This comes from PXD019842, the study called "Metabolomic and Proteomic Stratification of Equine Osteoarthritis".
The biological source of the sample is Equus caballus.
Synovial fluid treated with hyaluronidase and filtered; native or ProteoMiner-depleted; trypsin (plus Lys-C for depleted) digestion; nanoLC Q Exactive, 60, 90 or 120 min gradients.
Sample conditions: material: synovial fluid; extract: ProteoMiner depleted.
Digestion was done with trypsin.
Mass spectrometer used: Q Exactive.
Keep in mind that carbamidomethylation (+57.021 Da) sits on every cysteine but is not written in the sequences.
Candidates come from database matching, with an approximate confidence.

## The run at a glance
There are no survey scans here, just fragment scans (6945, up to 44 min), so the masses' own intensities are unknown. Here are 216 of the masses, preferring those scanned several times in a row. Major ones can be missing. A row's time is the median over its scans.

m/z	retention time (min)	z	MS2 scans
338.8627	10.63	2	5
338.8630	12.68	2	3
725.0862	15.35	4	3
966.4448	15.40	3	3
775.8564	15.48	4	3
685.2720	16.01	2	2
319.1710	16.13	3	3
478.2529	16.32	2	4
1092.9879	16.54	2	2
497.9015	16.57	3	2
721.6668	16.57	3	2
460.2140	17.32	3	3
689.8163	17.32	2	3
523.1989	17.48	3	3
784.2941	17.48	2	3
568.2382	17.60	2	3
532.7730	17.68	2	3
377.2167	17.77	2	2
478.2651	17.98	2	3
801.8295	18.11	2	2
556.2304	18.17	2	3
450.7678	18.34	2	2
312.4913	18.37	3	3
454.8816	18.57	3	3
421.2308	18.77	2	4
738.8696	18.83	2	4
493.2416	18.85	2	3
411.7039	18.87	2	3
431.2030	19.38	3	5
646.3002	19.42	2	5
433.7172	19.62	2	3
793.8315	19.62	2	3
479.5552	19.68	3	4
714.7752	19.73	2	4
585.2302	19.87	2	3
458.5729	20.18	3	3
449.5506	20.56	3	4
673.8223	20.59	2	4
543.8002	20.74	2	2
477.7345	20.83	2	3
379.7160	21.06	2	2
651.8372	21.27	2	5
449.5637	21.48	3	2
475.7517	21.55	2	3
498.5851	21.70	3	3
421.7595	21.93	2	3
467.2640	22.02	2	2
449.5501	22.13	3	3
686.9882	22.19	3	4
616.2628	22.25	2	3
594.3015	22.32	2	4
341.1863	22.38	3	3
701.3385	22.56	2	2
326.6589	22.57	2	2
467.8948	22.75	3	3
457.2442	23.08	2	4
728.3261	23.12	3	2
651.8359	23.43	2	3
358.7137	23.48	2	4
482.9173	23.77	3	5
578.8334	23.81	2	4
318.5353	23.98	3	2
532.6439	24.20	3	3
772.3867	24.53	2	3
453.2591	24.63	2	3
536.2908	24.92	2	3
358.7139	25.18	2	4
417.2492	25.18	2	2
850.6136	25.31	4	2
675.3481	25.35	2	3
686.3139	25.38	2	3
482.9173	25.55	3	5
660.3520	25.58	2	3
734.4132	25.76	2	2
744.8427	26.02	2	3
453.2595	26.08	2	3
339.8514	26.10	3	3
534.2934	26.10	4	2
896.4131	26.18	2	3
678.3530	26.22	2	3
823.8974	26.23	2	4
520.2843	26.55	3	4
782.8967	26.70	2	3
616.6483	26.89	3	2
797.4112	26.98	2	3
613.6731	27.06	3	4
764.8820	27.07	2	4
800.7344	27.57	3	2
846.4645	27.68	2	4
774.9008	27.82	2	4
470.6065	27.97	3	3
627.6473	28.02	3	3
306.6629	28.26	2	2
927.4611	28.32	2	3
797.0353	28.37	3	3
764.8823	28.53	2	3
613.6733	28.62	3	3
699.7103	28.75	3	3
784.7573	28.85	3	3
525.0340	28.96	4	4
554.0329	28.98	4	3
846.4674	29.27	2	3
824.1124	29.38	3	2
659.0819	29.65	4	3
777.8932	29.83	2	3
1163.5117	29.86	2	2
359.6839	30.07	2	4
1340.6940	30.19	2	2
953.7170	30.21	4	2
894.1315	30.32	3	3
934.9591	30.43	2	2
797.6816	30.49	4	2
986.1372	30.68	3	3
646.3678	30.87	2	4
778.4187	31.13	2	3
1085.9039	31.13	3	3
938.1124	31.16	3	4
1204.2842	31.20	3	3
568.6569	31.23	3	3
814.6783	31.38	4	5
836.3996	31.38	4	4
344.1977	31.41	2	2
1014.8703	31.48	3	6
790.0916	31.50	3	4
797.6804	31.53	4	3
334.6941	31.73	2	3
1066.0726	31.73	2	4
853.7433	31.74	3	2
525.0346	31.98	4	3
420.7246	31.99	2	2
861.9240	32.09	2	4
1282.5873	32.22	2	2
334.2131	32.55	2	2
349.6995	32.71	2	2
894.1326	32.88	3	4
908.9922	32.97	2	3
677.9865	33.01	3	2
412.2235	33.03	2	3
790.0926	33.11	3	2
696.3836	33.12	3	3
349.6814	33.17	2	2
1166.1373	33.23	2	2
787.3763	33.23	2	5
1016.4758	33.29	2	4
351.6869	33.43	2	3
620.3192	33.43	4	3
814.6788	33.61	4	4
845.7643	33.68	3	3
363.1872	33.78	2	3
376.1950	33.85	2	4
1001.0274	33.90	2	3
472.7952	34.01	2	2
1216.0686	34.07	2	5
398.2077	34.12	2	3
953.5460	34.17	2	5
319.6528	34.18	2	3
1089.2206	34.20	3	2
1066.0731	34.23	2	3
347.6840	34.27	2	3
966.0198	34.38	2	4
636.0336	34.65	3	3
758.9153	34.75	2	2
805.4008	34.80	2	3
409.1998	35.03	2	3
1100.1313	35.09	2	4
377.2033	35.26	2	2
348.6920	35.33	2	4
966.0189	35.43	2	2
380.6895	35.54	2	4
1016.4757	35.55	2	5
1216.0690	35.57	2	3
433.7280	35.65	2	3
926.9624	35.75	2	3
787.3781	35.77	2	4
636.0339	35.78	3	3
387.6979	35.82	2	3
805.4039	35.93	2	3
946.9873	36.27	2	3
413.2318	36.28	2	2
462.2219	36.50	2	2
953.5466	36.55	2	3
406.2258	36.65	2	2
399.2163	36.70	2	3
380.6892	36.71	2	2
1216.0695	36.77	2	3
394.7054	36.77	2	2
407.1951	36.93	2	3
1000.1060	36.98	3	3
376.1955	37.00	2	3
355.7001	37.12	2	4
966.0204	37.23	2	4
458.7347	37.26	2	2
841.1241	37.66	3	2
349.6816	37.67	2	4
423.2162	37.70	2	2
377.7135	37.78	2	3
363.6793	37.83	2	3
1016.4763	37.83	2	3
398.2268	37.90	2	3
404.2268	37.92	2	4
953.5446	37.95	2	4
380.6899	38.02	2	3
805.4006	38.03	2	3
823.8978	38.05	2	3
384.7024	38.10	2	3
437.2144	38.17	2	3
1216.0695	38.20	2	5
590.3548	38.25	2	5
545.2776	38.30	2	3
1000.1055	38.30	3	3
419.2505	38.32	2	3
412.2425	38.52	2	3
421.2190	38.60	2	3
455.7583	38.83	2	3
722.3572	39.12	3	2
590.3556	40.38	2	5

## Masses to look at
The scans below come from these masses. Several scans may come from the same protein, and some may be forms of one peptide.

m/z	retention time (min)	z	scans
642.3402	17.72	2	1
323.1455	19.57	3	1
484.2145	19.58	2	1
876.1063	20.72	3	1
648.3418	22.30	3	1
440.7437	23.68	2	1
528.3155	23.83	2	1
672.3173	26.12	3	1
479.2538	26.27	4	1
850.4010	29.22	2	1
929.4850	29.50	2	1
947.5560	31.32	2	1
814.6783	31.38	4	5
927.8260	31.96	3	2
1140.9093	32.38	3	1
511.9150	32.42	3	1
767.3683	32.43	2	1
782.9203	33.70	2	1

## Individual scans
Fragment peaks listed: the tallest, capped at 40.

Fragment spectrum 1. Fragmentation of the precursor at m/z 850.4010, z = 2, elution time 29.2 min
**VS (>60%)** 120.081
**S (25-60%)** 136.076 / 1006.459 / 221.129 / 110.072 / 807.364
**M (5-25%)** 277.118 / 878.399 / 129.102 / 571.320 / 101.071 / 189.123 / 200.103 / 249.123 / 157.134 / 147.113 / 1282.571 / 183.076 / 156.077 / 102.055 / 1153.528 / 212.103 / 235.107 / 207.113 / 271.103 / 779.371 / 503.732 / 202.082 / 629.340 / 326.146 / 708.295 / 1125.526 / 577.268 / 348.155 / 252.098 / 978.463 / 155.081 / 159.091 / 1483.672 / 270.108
What each peak is: Imm-Q (101.071); Imm-E (102.055); Imm-F (120.081); Imm-Y (136.076); y2 (189.123); AQ internal (200.103); FE-CO internal (249.123); FE internal (277.118); FEA internal (348.155); b9^2 (503.732); b10^2 (577.268); b6 (708.295); a7 (779.371); b7 (807.364); b8 (878.399); a9 (978.463); b9 (1006.459); a10 (1125.526); b10 (1153.528); b11 (1282.571)
Candidate sequences:
- DSGREYVAQFEASALG - fairly confident

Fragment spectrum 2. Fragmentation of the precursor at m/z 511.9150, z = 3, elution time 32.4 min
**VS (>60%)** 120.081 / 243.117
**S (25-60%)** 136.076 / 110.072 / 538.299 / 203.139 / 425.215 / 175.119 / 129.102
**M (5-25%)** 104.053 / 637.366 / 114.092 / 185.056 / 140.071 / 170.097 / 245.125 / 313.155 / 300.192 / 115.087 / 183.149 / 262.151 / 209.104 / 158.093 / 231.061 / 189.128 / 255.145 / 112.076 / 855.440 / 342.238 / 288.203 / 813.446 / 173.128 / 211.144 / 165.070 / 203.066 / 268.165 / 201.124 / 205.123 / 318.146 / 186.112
What each peak is: Imm-M (104.053); Imm-F (120.081); Imm-Y (136.076); y1-NH3 (158.093); SL-CO internal (173.128); y1 (175.119); SL internal (201.124); a2 (203.066); b2 (231.061); y2-NH3 (245.125); y2 (262.151); SMV internal (318.146); y3 (425.215); y4 (538.299); y5 (637.366); y7 (855.440)
Candidate sequences:
- DDFTSLSMVLYSR - confident

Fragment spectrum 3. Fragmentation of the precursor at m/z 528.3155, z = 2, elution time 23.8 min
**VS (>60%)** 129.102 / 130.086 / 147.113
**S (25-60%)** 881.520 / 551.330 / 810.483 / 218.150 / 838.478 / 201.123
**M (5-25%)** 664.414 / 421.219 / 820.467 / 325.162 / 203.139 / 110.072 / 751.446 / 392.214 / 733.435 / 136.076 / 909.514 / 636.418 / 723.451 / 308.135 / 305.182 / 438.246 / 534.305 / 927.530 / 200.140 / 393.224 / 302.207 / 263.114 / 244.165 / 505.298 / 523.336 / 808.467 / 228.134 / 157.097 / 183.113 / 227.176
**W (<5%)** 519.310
What each peak is: nothing assigned
Candidate sequences: no reliable match

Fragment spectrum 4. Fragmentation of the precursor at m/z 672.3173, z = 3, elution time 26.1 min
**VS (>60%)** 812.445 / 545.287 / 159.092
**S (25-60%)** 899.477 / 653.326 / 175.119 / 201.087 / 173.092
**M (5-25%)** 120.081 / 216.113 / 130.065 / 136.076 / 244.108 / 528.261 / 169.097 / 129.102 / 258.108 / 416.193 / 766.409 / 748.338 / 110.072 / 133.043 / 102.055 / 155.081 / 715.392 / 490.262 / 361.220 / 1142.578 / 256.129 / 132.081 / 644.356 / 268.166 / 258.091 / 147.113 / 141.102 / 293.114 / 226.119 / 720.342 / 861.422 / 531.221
What each peak is: Imm-E (102.055); Imm-F (120.081); Imm-C(cam) (133.043); Imm-Y (136.076); y1 (175.119); y3 (361.220); y4 (490.262); y5 (653.326); a6 (720.342); b6 (748.338); y6 (766.409); b7 (861.422)
Candidate sequences:
- NNRESFLNNCIYEVSR - fairly confident
Likely also present: AEGWSPAVPCLR (2+, m/z 671.83): b2 (201.087); b3 (258.108); b5 (531.221); y4 (545.287); y5 (644.356); y6 (715.392); y7 (812.445); y8 (899.477); y10 (1142.578)

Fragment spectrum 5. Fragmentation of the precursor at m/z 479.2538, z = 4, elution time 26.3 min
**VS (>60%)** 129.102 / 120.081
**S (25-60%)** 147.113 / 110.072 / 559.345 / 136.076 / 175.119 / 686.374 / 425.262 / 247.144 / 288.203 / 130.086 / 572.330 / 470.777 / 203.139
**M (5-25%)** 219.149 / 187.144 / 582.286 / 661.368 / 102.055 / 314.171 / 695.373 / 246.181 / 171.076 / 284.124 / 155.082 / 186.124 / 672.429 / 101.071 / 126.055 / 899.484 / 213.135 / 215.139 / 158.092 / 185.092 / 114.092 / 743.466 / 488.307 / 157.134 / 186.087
What each peak is: Imm-E (102.055); Imm-H (110.072); Imm-F (120.081); y1-NH3 (158.092); y1 (175.119); y3^2 (213.135); PGE internal (284.124); y2 (288.203); y3 (425.262); y4 (572.330); y5 (686.374); y7 (899.484)
Candidate sequences:
- M[Oxidation]ELKPGETLNVNFHLR - fairly confident
Likely also present: QSALAELVK (2+, m/z 479.78): y1 (147.113); y2 (246.181); y4 (488.307); y5 (559.345); y6 (672.429); y7 (743.466)

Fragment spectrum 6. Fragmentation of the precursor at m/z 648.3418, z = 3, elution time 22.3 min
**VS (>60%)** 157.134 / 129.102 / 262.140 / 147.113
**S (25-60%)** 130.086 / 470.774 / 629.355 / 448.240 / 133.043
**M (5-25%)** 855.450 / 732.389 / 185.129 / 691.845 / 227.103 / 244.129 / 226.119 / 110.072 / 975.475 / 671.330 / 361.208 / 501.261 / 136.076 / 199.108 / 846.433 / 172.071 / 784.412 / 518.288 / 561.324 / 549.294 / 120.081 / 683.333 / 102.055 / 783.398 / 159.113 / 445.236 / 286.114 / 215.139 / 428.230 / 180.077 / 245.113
What each peak is: Imm-E (102.055); y1-H2O (129.102); y1-NH3 (130.086); Imm-C(cam) (133.043); y1 (147.113); a2 (157.134); NG internal (172.071); b2 (185.129); PE-CO internal (199.108); PE internal (227.103); y2-H2O (244.129); y2-NH3 (245.113); y2 (262.140); NGN internal (286.114); y3 (361.208); b7^2 (428.230); CRK internal (445.236); y4 (448.240); b4 (501.261); b9^2 (549.294); y5 (561.324); b5 (629.355); b12-NH3^2 (683.333); b12^2 (691.845); y7 (732.389); b14-NH3^2 (783.398); y8 (846.433); b7 (855.450); y9 (975.475)
Candidate sequences:
- ALCRKPEIENGNLSVDK - confident

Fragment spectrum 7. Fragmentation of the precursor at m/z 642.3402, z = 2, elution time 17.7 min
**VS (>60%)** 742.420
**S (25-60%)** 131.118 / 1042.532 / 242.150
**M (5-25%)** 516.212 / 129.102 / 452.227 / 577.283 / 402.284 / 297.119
What each peak is: y1-H2O (129.102); b2 (242.150); y3 (402.284); y10-NH3^2 (577.283); y6 (742.420); y9 (1042.532)
Candidate sequences:
- IQGQDPQDRVK - fairly confident

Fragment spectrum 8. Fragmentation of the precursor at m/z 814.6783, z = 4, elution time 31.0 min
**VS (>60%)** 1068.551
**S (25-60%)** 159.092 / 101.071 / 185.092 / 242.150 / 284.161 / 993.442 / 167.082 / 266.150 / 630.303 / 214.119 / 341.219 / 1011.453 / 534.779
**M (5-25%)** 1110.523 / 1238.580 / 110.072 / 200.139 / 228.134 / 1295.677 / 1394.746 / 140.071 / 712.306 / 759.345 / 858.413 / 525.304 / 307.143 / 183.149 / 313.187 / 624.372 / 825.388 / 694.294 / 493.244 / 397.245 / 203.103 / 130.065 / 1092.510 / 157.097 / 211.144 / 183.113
What each peak is: Imm-Q (101.071); Imm-H (110.072); PS-CO internal (157.097); Imm-W (159.092); PS-H2O internal (167.082); LP-CO internal (183.149); PS internal (185.092); VQ-CO internal (200.139); a2 (203.103); LP internal (211.144); VN internal (214.119); VQ internal (228.134); LQ internal (242.150); PSV-H2O internal (266.150); PSV internal (284.161); y2 (307.143); VVN internal (313.187); VLQ internal (341.219); PSVL internal (397.245); y4 (493.244); PSVLQ internal (525.304); y9^2 (534.779); PSVLQV internal (624.372); y5 (630.303); b6-H2O (694.294); b6 (712.306); y6 (759.345); b7 (825.388); y7 (858.413); b9-H2O (993.442); b9 (1011.453); y9 (1068.551); b10-H2O (1092.510); b10 (1110.523); b11 (1238.580); y11 (1295.677); y12 (1394.746)
Candidate sequences:
- ETWTGHIGEVQPSVLQVVNLPIVEHSVCK - fairly confident

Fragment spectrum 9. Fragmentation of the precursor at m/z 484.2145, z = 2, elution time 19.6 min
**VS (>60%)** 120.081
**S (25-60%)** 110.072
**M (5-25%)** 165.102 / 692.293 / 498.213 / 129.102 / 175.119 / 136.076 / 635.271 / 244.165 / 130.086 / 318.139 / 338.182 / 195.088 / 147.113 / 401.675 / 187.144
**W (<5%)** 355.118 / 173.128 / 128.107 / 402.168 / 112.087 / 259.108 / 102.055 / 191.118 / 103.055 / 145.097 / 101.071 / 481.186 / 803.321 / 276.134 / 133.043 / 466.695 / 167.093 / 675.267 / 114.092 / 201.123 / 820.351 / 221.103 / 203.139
What each peak is: Imm-Q (101.071); Imm-H (110.072); Imm-R-NH3 (112.087); Imm-F (120.081); Imm-C(cam) (133.043); Imm-Y (136.076); GH-CO internal (167.093); y1 (175.119); GH internal (195.088); b2-NH3 (259.108); b2 (276.134); y4^2 (318.139); y2 (338.182); GHC internal (355.118); y6-NH3^2 (402.168); y3-NH3 (481.186); y3 (498.213); y4 (635.271); y5-NH3 (675.267); y5 (692.293); y6-NH3 (803.321); y6 (820.351)
Candidate sequences:
- FQGHCYR - confident

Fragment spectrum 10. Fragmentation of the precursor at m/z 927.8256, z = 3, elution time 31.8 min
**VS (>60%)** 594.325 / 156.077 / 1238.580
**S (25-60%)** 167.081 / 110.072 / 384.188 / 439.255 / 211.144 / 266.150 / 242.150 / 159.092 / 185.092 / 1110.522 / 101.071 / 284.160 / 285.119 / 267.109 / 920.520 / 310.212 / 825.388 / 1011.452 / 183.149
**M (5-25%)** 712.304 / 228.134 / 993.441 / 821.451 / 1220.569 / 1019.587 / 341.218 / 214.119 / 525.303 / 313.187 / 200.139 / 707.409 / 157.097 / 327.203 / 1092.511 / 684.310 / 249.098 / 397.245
Compared with scan 8, this peptide measures about 474.23 Da lighter. Shared peaks include that scan's b6, b7, b9, b10 and b11. Moved by the same mass: that scan's y5 to 156.077 (y1 here), y6 to 285.119 (y2 here), y7 to 384.188 (y3 here), y9 to 594.325 (y5 here), y11 to 821.451 (y7 here).
What each peak is: Imm-Q (101.071); Imm-H (110.072); y1 (156.077); PS-CO internal (157.097); Imm-W (159.092); PS-H2O internal (167.081); LP-CO internal (183.149); PS internal (185.092); VQ-CO internal (200.139); LP internal (211.144); VN internal (214.119); VQ internal (228.134); LQ internal (242.150); PSV-H2O internal (266.150); y2-H2O (267.109); PSV internal (284.160); y2 (285.119); PIV internal (310.212); VVN internal (313.187); QVV internal (327.203); VLQ internal (341.218); y3 (384.188); PSVL internal (397.245); PIVE internal (439.255); PSVLQ internal (525.303); y5 (594.325); a6 (684.310); y6 (707.409); b6 (712.304); y7 (821.451); b7 (825.388); y8 (920.520); b9-H2O (993.441); b9 (1011.452); y9 (1019.587); b10-H2O (1092.511); b10 (1110.522); b11-H2O (1220.569); b11 (1238.580)
Candidate sequences:
- ETWTGHIGEVQPSVLQVVNLPIVEH - confident

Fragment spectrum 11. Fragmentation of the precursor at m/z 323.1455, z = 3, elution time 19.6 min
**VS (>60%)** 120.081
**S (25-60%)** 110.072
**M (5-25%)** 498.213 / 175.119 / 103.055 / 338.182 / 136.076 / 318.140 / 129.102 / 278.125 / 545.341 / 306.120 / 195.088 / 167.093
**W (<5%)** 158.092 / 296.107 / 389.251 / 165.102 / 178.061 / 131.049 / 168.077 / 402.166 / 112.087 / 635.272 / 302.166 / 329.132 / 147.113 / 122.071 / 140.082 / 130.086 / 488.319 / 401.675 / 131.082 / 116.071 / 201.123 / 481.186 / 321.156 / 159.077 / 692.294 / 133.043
Same neutral mass as scan 9, in a different charge state and at about the same time. Shared peaks include that scan's y1, y2, y3, y4, y4^2 and y5.
What each peak is: Imm-H (110.072); Imm-R-NH3 (112.087); Imm-F (120.081); Imm-C(cam) (133.043); Imm-Y (136.076); y1-NH3 (158.092); GH-CO internal (167.093); y1 (175.119); GH internal (195.088); y4^2 (318.140); y2-NH3 (321.156); y2 (338.182); y6-NH3^2 (402.166); y3-NH3 (481.186); y3 (498.213); y4 (635.272); y5 (692.294)
Candidate sequences:
- FQGHCYR - confident

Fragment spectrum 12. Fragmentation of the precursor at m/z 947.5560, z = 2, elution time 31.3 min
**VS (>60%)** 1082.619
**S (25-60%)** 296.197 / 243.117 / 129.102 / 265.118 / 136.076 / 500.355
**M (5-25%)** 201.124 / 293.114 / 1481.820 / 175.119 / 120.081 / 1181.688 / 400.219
What each peak is: y1 (175.119); b2 (201.124); b3-H2O (296.197); VGDK internal (400.219); y4 (500.355); y9 (1082.619); y10 (1181.688); y13 (1481.820)
Candidate sequences:
- LSLVGDKVPQELDVLLR - fairly confident

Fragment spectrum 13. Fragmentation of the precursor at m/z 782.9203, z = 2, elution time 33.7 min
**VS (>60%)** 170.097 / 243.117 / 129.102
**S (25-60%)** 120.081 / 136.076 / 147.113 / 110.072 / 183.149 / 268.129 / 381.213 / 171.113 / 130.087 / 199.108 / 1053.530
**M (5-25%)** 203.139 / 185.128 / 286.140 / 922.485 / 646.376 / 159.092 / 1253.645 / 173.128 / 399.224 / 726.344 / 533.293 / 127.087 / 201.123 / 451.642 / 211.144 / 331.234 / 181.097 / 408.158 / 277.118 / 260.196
What each peak is: Imm-F (120.081); y1-H2O (129.102); y1-NH3 (130.087); y1 (147.113); a2 (183.149); b2 (211.144); y2 (260.196); PTS-H2O internal (268.129); PTS internal (286.140); y3 (331.234); b4-H2O (381.213); b4 (399.224); MFE internal (408.158); y5 (533.293); y6 (646.376); y8 (922.485); y9 (1053.530); y11 (1253.645)
Candidate sequences:
- LPTSIMFEISDALK - confident

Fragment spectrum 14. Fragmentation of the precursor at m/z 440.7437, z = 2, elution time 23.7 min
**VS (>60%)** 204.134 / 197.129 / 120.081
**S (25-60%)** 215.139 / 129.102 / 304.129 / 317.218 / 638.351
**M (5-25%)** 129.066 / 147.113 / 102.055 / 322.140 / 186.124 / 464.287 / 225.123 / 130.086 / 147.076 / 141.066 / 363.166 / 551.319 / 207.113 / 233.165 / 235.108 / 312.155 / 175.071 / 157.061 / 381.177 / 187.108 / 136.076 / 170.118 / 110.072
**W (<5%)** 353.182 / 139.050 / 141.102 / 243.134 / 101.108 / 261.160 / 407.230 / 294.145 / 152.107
What each peak is: Imm-K (101.108); a1 (102.055); Imm-F (120.081); y1-H2O (129.102); y1-NH3 (130.086); SS-CO internal (147.076); y1 (147.113); SS-H2O internal (157.061); SS internal (175.071); y2-H2O (186.124); y2-NH3 (187.108); y2 (204.134); SF-CO internal (207.113); a2 (215.139); b2-H2O (225.123); FI-CO internal (233.165); SF internal (235.108); b2 (243.134); FI internal (261.160); SSF-H2O internal (304.129); b3-H2O (312.155); y3 (317.218); SSF internal (322.140); y4 (464.287); y5 (551.319); y6 (638.351)
Candidate sequences:
- ELSSFIGK - confident

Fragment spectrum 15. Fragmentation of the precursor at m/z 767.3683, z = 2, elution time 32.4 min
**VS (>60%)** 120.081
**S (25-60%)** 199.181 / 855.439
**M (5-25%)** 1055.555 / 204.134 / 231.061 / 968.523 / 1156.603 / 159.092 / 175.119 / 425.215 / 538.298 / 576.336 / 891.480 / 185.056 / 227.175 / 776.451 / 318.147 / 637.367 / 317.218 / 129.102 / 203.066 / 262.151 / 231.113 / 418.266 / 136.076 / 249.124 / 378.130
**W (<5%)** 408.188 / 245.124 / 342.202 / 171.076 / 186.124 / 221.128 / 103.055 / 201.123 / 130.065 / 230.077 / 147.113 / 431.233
Same neutral mass as scan 2, at another charge and at about the same time. Shared peaks include that scan's b2, y1, y2, y3, y4, y5 and y7.
What each peak is: Imm-F (120.081); Imm-Y (136.076); y1 (175.119); SL internal (201.123); a2 (203.066); FT-CO internal (221.128); b2 (231.061); FT-H2O internal (231.113); y2-NH3 (245.124); FT internal (249.124); y2 (262.151); SMV internal (318.147); b3 (378.130); y3-NH3 (408.188); y3 (425.215); LSMV internal (431.233); y4 (538.298); y5 (637.367); y7 (855.439); y8 (968.523); y9 (1055.555); y10 (1156.603)
Candidate sequences:
- DDFTSLSMVLYSR - confident
Likely also present: LLDNWDSLGTTLGK (2+, m/z 766.90): y1 (147.113); y2 (204.134); b2 (227.175); y3 (317.218); b3 (342.202); y4 (418.266); y6 (576.336); y8 (776.451); y9 (891.480)

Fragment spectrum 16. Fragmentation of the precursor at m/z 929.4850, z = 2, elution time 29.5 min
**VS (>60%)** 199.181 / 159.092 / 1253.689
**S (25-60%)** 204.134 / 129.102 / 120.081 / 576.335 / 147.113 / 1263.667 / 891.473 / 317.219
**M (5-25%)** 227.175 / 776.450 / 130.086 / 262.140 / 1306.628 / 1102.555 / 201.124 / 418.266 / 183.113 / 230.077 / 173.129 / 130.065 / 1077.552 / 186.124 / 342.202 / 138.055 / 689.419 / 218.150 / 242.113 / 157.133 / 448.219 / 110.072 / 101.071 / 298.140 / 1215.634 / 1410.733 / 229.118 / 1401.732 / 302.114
What each peak is: nothing assigned
Candidate sequences: no peptide assigned

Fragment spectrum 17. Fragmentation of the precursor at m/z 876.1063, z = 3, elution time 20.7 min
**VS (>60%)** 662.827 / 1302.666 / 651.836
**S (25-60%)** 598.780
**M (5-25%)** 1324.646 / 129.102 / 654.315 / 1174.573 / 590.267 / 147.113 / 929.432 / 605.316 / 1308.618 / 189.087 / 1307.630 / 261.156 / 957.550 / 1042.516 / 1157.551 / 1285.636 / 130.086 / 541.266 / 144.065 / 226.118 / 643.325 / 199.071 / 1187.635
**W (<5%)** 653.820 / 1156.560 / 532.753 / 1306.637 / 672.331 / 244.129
What each peak is: y1-H2O (129.102); y1-NH3 (130.086); y1 (147.113); b10-NH3^2 (643.325); b10^2 (651.836); y11-H2O^2 (653.820); y11-NH3^2 (654.315); y11^2 (662.827); b10-NH3 (1285.636); b10 (1302.666); y11-H2O (1306.637); y11-NH3 (1307.630); y11 (1324.646)
Candidate sequences:
- [Acetyl]-LWFIPNMARMRMTCIQVTMGK - tentative

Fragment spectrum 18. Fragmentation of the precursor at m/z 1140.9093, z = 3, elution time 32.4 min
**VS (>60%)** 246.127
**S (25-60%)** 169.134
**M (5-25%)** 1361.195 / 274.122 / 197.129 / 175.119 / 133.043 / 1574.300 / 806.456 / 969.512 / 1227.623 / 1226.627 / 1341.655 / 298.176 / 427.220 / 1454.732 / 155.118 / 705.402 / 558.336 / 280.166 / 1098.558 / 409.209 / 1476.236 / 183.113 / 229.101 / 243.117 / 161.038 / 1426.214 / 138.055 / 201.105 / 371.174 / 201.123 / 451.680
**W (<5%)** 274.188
What each peak is: a1 (133.043); PV-CO internal (169.134); y1 (175.119); VT-H2O internal (183.113); PV internal (197.129); VT internal (201.123); a2 (246.127); b2 (274.122); y2 (274.188); PVT-H2O internal (280.166); PVT internal (298.176); b3 (371.174); PVTE internal (427.220); y5 (558.336); y6 (705.402); y7 (806.456); y8 (969.512); y9 (1098.558); y10 (1226.627); y10 isotope (1227.623); y11 (1341.655); y24^2 (1361.195); y12 (1454.732); y26^2 (1476.236); y28^2 (1574.300)
Candidate sequences:
- CLPVTEPENGRLISSALELDQEYTFGQVVR - fairly confident

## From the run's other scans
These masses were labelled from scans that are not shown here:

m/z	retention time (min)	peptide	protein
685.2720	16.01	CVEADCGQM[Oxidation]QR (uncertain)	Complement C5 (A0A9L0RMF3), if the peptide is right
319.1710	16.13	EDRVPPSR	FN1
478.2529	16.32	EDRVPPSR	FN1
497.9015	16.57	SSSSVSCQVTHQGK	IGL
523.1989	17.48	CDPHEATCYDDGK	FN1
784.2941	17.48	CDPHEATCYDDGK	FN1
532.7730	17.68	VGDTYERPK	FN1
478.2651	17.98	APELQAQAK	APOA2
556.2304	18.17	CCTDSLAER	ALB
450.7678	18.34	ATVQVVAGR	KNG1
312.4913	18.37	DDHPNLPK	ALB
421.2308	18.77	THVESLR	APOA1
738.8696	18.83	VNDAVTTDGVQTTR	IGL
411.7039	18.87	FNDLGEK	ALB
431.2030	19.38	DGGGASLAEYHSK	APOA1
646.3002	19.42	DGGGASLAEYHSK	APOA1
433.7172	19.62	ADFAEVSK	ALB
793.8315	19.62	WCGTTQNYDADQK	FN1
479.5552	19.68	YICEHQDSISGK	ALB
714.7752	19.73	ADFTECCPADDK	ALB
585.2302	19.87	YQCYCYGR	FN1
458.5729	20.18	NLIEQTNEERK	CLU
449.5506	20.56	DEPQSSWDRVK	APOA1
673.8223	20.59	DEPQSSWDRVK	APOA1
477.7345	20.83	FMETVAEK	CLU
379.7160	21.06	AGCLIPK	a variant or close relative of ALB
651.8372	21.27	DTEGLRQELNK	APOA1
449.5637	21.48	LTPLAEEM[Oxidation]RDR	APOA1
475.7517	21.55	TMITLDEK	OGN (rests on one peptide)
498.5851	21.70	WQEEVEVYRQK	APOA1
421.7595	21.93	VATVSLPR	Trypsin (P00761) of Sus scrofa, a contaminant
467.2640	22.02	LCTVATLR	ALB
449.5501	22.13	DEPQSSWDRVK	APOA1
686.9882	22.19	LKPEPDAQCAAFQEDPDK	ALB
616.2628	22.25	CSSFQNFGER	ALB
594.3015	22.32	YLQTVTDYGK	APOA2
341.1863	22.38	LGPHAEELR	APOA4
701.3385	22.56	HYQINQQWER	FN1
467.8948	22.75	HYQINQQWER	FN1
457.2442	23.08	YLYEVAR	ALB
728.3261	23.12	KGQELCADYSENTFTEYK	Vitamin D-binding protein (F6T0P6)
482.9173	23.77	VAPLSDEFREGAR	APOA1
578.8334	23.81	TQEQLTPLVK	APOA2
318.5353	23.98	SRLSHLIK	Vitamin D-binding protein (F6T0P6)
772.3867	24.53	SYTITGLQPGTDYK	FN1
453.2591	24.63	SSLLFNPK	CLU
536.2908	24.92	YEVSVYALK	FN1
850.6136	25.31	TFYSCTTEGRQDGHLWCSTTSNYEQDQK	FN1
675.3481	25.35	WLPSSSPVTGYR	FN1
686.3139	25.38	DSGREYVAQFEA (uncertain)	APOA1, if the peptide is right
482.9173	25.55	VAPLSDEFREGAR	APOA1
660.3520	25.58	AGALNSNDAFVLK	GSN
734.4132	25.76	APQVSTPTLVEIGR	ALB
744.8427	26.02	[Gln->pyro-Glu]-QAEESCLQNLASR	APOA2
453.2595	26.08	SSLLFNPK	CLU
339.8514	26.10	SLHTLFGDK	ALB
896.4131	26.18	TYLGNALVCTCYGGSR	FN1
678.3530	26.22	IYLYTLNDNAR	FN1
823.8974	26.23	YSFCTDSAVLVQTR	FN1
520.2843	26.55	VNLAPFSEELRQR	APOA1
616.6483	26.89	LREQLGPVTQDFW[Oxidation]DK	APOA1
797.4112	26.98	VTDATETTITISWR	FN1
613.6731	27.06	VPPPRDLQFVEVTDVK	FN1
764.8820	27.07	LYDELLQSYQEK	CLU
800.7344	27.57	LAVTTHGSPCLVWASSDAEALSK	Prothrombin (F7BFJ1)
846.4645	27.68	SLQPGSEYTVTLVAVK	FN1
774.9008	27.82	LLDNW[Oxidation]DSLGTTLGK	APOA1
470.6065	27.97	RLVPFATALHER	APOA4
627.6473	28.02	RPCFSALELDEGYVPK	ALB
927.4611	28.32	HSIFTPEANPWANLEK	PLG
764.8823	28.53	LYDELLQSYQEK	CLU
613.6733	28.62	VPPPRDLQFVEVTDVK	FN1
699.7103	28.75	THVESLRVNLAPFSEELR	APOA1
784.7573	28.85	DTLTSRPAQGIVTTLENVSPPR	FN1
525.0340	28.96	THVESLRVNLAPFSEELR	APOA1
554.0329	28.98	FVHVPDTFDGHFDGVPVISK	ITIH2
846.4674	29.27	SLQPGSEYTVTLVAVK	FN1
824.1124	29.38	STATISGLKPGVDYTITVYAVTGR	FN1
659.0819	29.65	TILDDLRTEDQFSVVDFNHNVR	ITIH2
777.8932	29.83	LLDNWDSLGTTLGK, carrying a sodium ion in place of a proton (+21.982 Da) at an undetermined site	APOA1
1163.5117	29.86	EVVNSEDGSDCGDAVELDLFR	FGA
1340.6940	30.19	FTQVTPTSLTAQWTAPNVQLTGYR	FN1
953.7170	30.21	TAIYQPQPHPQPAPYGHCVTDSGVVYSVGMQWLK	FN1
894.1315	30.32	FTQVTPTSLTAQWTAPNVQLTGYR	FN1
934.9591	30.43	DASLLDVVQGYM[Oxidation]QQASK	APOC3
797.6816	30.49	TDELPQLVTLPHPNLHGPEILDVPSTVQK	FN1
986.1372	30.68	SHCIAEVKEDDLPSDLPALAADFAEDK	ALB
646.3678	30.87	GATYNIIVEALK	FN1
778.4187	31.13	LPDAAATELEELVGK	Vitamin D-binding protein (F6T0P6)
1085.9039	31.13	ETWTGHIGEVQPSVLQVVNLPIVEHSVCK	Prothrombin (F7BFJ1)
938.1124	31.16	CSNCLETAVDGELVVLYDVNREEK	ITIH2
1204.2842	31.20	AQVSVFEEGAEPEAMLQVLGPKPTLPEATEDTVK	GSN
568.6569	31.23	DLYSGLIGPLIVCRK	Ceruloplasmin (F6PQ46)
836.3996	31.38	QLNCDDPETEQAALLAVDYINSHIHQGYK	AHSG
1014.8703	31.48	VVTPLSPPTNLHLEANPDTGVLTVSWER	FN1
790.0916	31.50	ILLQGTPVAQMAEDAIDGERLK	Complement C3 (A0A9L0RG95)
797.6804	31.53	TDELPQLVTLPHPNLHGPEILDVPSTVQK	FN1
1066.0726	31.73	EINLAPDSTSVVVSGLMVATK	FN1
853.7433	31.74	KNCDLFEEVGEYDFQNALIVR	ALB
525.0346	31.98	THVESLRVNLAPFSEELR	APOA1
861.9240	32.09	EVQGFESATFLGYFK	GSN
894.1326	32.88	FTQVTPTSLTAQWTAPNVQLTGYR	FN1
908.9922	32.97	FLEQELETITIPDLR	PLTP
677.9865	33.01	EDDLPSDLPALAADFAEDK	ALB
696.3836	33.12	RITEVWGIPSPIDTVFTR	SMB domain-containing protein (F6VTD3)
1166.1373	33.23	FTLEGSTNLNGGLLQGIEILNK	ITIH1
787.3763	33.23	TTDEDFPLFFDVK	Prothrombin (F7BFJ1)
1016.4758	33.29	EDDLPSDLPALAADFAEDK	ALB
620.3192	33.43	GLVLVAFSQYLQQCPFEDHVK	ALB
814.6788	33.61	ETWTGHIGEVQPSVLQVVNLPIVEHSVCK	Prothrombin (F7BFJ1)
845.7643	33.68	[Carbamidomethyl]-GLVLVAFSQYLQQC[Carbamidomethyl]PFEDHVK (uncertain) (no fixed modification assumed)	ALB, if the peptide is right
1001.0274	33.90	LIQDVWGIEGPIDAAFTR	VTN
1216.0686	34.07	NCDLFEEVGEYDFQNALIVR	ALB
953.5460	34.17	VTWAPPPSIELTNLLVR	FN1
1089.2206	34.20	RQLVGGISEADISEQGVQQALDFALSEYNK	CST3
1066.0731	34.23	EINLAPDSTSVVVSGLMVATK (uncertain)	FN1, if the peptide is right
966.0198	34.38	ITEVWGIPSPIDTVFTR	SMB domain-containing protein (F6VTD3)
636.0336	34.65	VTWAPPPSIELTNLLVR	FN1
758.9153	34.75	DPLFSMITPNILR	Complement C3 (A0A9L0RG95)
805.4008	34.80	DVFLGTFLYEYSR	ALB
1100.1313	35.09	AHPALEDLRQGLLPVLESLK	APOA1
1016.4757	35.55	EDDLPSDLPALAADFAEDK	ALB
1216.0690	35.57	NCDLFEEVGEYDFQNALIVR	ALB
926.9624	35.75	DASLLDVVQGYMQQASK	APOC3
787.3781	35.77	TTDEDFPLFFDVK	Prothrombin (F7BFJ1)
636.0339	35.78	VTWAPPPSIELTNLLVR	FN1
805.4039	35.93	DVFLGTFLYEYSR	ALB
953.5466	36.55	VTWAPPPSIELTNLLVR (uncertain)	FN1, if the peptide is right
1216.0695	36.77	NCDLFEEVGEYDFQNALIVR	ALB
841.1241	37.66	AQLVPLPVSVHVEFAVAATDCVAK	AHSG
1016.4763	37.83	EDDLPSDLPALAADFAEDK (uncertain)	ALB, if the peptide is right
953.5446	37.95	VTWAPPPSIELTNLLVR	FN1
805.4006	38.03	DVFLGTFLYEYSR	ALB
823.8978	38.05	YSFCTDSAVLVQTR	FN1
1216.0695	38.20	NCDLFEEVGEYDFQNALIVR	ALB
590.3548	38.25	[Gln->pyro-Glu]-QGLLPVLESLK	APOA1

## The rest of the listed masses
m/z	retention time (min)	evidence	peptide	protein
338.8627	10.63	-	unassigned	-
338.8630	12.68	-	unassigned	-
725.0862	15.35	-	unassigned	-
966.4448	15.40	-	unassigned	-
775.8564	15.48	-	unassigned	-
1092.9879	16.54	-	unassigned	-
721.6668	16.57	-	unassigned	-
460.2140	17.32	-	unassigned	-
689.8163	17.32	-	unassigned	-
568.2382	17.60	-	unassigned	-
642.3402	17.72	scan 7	IQGQDPQDRVK	MRC2
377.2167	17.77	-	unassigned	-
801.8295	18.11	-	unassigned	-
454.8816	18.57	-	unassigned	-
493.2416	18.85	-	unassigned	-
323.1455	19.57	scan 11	FQGHCYR	ACAN
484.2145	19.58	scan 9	FQGHCYR	ACAN
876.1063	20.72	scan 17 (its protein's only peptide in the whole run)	[Acetyl]-LWFIPNMARMRMTCIQVTMGK (uncertain)	FMO3, if the peptide is right (rests on one peptide)
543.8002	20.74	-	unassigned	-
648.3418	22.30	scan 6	ALCRKPEIENGNLSVDK	Sushi domain-containing protein (F6YWC0)
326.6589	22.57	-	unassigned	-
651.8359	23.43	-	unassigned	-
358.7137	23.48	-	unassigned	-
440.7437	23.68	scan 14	ELSSFIGK	Vitamin D-binding protein (F6T0P6)
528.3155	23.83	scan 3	unassigned	-
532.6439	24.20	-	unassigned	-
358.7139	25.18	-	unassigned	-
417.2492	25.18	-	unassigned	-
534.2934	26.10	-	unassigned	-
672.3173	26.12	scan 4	NNRESFLNNCIYEVSR	AFM
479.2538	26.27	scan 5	M[Oxidation]ELKPGETLNVNFHLR	a variant or close relative of Complement C3 (A0A9L0RG95)
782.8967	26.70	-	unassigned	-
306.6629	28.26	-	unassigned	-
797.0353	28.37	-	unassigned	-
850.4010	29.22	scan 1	DSGREYVAQFEASALG	APOA1
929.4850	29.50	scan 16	unassigned	-
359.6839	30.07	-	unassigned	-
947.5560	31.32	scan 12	LSLVGDKVPQELDVLLR	PLTP
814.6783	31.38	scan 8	ETWTGHIGEVQPSVLQVVNLPIVEHSVCK	Prothrombin (F7BFJ1)
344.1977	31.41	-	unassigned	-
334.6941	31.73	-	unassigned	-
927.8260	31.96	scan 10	ETWTGHIGEVQPSVLQVVNLPIVEH	Prothrombin (F7BFJ1)
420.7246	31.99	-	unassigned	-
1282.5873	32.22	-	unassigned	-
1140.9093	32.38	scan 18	CLPVTEPENGRLISSALELDQEYTFGQVVR	CFH
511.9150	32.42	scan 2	DDFTSLSMVLYSR	Vitamin D-binding protein (F6T0P6)
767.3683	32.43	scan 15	DDFTSLSMVLYSR	Vitamin D-binding protein (F6T0P6)
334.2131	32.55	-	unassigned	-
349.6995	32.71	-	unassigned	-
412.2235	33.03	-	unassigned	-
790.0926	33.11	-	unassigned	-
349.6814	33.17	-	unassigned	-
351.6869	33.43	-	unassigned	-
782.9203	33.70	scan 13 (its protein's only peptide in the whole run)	LPTSIMFEISDALK	ABI3BP (rests on one peptide)
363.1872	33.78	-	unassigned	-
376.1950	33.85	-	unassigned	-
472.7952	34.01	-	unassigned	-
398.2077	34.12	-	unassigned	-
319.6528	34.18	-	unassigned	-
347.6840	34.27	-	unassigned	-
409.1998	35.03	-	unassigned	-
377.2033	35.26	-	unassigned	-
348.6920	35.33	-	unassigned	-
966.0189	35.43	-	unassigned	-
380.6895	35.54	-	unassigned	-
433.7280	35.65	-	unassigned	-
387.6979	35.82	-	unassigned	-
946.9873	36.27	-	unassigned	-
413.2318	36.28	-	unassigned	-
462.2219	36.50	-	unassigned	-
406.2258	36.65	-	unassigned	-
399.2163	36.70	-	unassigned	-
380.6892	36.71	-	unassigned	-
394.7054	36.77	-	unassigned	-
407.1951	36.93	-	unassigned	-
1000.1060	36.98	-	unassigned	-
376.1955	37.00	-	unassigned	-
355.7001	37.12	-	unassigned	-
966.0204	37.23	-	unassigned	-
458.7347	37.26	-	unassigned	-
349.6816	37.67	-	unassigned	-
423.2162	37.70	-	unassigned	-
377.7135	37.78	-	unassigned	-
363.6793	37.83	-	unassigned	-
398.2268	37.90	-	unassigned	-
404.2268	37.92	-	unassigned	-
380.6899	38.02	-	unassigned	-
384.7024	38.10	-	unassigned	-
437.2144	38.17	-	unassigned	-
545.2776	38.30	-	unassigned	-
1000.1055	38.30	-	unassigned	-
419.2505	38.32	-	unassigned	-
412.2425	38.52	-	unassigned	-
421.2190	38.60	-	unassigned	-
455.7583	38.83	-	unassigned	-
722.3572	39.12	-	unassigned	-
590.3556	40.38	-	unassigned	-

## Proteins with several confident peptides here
- Scans 2, 14 and 15: 2 peptides of Vitamin D-binding protein (GC, F6T0P6). These scans cover residues 52-64 and 409-416 of its 488 residues.
- Scans 8 and 10: 2 peptides of Prothrombin (F2, F7BFJ1). These scans cover residues 509-537 of its 622 residues.